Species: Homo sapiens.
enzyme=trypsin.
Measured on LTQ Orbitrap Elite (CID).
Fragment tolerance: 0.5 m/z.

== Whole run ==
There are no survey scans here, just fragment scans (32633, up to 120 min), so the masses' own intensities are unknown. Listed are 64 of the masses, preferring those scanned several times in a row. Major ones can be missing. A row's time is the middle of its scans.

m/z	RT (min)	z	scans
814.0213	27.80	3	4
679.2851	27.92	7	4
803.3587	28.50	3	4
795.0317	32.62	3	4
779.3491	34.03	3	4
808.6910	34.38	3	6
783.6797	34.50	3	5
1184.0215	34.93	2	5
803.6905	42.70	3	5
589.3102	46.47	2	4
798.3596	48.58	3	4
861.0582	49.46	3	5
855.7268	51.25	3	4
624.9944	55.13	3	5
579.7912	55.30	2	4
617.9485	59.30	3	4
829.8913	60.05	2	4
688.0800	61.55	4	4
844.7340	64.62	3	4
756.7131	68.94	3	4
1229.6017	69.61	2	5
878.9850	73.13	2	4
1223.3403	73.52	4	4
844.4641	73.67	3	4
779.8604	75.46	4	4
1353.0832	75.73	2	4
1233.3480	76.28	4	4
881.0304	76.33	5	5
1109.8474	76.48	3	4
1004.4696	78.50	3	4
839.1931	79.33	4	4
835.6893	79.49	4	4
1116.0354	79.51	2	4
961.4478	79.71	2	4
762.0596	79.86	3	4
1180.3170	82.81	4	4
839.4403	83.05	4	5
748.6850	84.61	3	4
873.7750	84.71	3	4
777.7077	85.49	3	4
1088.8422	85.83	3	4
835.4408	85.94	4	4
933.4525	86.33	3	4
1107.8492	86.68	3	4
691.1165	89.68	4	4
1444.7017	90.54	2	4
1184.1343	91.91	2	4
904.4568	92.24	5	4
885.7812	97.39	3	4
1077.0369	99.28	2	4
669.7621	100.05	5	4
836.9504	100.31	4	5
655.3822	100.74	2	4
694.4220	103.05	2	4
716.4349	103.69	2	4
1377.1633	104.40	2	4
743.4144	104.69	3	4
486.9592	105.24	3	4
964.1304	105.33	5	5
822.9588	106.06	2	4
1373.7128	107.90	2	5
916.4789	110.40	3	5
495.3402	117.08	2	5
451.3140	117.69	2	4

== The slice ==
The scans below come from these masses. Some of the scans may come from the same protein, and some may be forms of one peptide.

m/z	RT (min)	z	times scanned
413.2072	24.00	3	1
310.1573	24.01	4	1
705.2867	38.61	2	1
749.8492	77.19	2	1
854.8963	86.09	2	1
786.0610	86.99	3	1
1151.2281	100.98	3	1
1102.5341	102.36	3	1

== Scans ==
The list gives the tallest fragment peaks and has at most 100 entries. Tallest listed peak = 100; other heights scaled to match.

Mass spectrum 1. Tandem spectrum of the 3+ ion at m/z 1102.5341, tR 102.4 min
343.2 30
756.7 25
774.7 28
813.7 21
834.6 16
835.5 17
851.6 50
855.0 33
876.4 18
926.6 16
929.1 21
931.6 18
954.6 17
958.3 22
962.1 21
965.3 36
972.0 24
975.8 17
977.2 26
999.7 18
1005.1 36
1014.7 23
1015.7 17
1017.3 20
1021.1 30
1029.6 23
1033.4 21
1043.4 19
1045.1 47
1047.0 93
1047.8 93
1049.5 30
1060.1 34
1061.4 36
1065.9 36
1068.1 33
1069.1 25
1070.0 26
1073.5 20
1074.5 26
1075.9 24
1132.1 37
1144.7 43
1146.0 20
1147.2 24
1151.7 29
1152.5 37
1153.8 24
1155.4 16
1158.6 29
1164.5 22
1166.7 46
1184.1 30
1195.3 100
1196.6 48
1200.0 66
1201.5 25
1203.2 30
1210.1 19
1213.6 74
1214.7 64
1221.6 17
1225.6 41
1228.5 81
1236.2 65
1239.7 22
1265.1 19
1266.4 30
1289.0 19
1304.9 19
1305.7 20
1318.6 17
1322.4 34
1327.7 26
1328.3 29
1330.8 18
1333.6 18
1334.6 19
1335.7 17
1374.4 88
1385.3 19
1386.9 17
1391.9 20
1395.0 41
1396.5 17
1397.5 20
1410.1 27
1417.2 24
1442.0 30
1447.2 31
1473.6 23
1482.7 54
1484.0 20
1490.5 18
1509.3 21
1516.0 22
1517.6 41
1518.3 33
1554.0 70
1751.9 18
Ranked matches:
* (ac)-SYPQGYLYQAPGSLALYSC(cam)PAYGASALAAPR, probability 90%
Peak labels:
  343.2 y3
  756.7 y8
  813.7 y9
  834.6 y16^2+ or b7-NH3
  851.6 b7
  926.6 y18^2+
  958.3 b17^2+
  1014.7 b8
  1015.7 b8 isotope
  1029.6 y11-H2O
  1047.0 y21^2+
  1047.8 y11
  1144.7 y12
  1213.6 b10
  1214.7 b10 isotope
  1228.5 y24^2+
  1304.9 y13
  1391.9 y14
  1395.0 y27^2+
  1517.6 b29^2+
  1751.9 b16

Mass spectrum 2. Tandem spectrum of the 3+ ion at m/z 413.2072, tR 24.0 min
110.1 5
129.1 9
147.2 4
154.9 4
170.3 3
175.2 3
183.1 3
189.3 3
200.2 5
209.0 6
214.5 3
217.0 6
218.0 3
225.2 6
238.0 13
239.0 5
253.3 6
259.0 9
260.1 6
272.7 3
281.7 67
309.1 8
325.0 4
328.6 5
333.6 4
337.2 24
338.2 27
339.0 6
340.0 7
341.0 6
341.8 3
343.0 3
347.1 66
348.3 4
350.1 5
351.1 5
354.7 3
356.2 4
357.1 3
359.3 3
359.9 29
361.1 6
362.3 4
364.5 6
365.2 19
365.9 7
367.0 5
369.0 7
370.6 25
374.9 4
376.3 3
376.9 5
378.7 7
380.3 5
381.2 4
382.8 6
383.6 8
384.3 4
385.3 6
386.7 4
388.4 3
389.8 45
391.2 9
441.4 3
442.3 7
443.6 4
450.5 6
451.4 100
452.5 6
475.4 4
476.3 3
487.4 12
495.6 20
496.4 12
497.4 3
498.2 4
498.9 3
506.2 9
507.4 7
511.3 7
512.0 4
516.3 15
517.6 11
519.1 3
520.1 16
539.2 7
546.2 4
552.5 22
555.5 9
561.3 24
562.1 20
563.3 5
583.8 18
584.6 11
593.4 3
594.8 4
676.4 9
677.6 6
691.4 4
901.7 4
Ranked matches:
* AGAHPLESHYR, probability 99%
Peak labels:
  110.1 imm(H)
  129.1 b2
  175.2 y1
  200.2 b3
  238.0 y3^2+
  281.7 y4^2+
  337.2 b4
  338.2 y2
  347.1 y8^3+
  370.6 y9^3+
  389.8 y10^3+
  451.4 y7^2+
  520.1 y8^2+
  555.5 y9^2+
  583.8 y10^2+
  676.4 b7
  691.4 y5

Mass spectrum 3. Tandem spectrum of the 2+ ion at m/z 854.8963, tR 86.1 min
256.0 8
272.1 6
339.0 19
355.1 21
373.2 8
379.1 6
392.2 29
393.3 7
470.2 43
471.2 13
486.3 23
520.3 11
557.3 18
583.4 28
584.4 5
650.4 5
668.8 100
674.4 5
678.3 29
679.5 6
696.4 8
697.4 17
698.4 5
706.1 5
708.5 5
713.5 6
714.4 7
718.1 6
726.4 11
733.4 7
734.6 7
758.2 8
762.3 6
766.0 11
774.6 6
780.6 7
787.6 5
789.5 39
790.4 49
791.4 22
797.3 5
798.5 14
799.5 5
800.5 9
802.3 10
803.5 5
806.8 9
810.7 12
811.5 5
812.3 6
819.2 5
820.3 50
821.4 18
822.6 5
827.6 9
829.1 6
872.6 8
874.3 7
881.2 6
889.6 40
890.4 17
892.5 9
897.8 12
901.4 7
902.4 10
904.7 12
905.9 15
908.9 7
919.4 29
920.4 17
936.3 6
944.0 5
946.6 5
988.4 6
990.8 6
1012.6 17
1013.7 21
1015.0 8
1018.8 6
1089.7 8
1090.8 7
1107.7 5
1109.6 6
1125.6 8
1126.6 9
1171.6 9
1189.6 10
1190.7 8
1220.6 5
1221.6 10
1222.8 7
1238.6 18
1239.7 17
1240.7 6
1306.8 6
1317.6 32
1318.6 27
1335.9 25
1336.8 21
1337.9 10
Ranked matches:
* DASEGC(cam)TVVGGGVQPYL, probability 99%
Peak labels:
  392.2 y3
  393.3 y3 isotope
  520.3 y4
  733.4 y7
  790.4 y8
  791.4 y8 isotope
  802.3 b8-H2O
  803.5 b8-H2O isotope
  820.3 b8
  821.4 b8 isotope
  889.6 y9
  890.4 y9 isotope
  901.4 b9-H2O
  919.4 b9
  920.4 b9 isotope
  1089.7 y11
  1090.8 y11 isotope
  1189.6 b13
  1190.7 b13 isotope
  1306.8 y13
  1317.6 b14
  1318.6 b14 isotope

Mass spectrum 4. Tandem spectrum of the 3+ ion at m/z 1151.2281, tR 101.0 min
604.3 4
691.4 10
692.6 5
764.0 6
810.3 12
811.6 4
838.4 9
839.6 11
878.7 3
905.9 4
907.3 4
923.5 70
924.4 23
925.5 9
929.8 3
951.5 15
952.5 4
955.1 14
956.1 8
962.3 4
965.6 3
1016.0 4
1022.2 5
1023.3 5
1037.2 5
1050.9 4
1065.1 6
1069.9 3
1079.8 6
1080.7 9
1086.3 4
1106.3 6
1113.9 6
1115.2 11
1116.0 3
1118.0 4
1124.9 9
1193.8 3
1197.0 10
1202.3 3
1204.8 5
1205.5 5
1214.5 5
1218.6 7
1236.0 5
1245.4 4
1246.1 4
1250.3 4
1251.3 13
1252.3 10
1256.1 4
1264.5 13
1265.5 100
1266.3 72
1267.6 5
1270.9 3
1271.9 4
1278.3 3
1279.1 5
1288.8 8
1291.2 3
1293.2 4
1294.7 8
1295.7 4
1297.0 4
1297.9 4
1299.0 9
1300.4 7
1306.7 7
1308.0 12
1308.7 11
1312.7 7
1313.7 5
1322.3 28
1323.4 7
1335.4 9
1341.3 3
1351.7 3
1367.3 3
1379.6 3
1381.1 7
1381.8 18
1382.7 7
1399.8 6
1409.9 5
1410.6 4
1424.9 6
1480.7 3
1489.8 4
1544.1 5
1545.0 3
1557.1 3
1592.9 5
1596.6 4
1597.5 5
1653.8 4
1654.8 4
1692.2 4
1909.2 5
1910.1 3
Ranked matches:
* SHNTDAALLPC(cam)ISYPAFALDDEVLFSQTLDK, probability 99%
Peak labels:
  604.3 y5
  691.4 y6
  692.6 y6 isotope
  810.3 b8
  838.4 y7
  923.5 b9
  924.4 b9 isotope
  951.5 y8
  952.5 y8 isotope
  955.1 y17^2+
  965.6 b18^2+
  1022.2 b19^2+
  1251.3 b23^2+
  1265.5 y22^2+
  1294.7 y11
  1295.7 y11 isotope
  1299.0 b24-H2O^2+ or b24-NH3^2+
  1308.0 b24^2+

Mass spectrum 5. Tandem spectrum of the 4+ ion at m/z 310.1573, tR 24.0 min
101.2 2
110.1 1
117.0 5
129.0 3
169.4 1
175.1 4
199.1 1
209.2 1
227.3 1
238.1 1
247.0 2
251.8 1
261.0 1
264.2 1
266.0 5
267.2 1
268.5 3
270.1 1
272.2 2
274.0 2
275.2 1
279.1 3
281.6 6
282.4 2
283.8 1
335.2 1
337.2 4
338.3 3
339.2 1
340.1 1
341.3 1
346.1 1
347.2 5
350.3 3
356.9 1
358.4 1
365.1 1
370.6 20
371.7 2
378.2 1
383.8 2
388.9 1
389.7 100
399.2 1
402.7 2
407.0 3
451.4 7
Same neutral mass as scan 2, in a different charge state and at about the same time. Shared peaks include that scan's b2, b4, y1, y9^3+ and y10^3+.
Ranked matches:
* AGAHPLESHYR, probability 99%
Peak labels:
  129.0 b2
  175.1 y1
  337.2 b4
  370.6 y9^3+
  389.7 y10^3+

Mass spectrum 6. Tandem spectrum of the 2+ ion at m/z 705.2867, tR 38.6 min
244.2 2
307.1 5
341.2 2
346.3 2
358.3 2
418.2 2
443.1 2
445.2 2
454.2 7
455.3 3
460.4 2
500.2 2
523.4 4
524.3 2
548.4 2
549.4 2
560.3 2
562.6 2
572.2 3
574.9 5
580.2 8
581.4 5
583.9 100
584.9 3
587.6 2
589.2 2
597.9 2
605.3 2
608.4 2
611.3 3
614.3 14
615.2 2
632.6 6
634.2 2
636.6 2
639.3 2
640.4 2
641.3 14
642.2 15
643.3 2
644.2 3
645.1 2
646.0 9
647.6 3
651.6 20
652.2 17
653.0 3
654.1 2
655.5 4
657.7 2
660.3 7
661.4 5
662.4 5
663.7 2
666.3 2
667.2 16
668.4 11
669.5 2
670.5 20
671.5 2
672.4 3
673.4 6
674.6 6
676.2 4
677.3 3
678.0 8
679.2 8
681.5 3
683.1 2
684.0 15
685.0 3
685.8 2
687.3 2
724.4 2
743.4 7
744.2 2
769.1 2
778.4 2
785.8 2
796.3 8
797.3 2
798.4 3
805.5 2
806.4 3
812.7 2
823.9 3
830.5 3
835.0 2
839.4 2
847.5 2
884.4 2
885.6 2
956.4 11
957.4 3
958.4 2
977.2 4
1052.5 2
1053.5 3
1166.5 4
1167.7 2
Ranked matches:
* AGDPLC(cam)ESGSEC(cam)K, probability 99%
Peak labels:
  307.1 y2
  454.2 b5
  455.3 b5 isotope
  580.2 y5
  583.9 y10^2+
  614.3 b6
  615.2 b6 isotope
  641.3 y11^2+
  667.2 y6
  743.4 b7
  744.2 b7 isotope
  796.3 y7
  797.3 y7 isotope
  956.4 y8
  957.4 y8 isotope
  1166.5 y10

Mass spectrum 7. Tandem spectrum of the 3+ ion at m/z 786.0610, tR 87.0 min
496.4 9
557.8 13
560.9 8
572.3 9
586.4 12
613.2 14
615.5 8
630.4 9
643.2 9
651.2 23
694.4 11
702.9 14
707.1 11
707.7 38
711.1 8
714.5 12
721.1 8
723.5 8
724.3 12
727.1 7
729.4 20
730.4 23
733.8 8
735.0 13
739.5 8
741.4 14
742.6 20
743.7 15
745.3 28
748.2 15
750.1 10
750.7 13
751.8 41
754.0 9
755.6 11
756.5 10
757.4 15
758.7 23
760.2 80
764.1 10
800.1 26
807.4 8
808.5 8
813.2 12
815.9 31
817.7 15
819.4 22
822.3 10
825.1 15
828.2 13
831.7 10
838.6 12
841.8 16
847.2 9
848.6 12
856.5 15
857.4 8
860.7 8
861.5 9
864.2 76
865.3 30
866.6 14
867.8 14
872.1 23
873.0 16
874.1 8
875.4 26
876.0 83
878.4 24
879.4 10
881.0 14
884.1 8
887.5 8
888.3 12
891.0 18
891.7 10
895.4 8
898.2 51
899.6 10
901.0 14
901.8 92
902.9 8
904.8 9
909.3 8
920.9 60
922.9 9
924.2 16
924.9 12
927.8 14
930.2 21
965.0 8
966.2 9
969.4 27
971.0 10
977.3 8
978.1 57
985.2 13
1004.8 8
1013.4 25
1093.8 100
Ranked matches:
* (carb)-QC(cam)ANLQNAIADAEQRGELALK, probability 60%
Peak labels:
  557.8 y10^2+
  615.5 y11^2+
  630.4 y6 or b5
  707.7 y13^2+
  800.1 y15^2+
  864.2 y16^2+ or b15^2+
  920.9 y17^2+
  1013.4 b18^2+ or y19^2+

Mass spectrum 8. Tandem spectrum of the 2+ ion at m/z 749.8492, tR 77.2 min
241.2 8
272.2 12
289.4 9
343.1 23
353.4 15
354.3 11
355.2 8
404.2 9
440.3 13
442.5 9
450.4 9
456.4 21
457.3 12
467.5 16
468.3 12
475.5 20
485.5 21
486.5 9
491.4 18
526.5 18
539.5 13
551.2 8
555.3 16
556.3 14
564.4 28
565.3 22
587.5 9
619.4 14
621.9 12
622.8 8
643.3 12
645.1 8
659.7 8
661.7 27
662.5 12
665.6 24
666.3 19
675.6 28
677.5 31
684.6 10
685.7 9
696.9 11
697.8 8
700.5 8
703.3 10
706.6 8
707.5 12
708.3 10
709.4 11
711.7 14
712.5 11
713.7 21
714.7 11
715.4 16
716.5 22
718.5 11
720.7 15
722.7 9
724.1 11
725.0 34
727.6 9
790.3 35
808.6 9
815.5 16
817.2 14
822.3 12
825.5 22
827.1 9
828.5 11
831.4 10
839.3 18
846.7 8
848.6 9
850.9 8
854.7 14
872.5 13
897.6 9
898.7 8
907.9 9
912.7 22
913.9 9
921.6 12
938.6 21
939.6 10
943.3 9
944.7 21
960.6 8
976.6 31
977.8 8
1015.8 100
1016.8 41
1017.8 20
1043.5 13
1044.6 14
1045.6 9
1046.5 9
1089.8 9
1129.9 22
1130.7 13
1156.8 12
Ranked matches:
* (cam)-VDALMDEINFM(ox)K, probability 35%
Peak labels:
  272.2 b2
  343.1 b3
  456.4 b4
  555.3 y4
  587.5 b5
  831.4 b7
  912.7 y7
  913.9 y7 isotope
  944.7 b8
  1043.5 y8
  1156.8 y9

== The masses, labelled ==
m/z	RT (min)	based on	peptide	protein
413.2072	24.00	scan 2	AGAHPLESHYR	IRX2
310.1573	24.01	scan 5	AGAHPLESHYR	IRX2
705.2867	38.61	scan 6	AGDPLC(cam)ESGSEC(cam)K	IRX2
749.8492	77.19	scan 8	(cam)-VDALMDEINFM(ox)K (only a guess)	KRT5 (or a close relative), if the peptide is right
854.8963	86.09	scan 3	DASEGC(cam)TVVGGGVQPYL	IRX2
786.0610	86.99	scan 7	(carb)-QC(cam)ANLQNAIADAEQRGELALK (uncertain)	KRT5 (or a close relative), if the peptide is right
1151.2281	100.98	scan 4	SHNTDAALLPC(cam)ISYPAFALDDEVLFSQTLDK	PHKB
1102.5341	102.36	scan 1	(ac)-SYPQGYLYQAPGSLALYSC(cam)PAYGASALAAPR	IRX2

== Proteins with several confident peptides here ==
- Scans 1, 2, 3, 5 and 6: 4 peptides of Iroquois-class homeodomain protein IRX-2 (IRX2, Q9BZI1). These scans cover residues 2-32, 245-257, 434-444 and 455-471 of its 471 residues.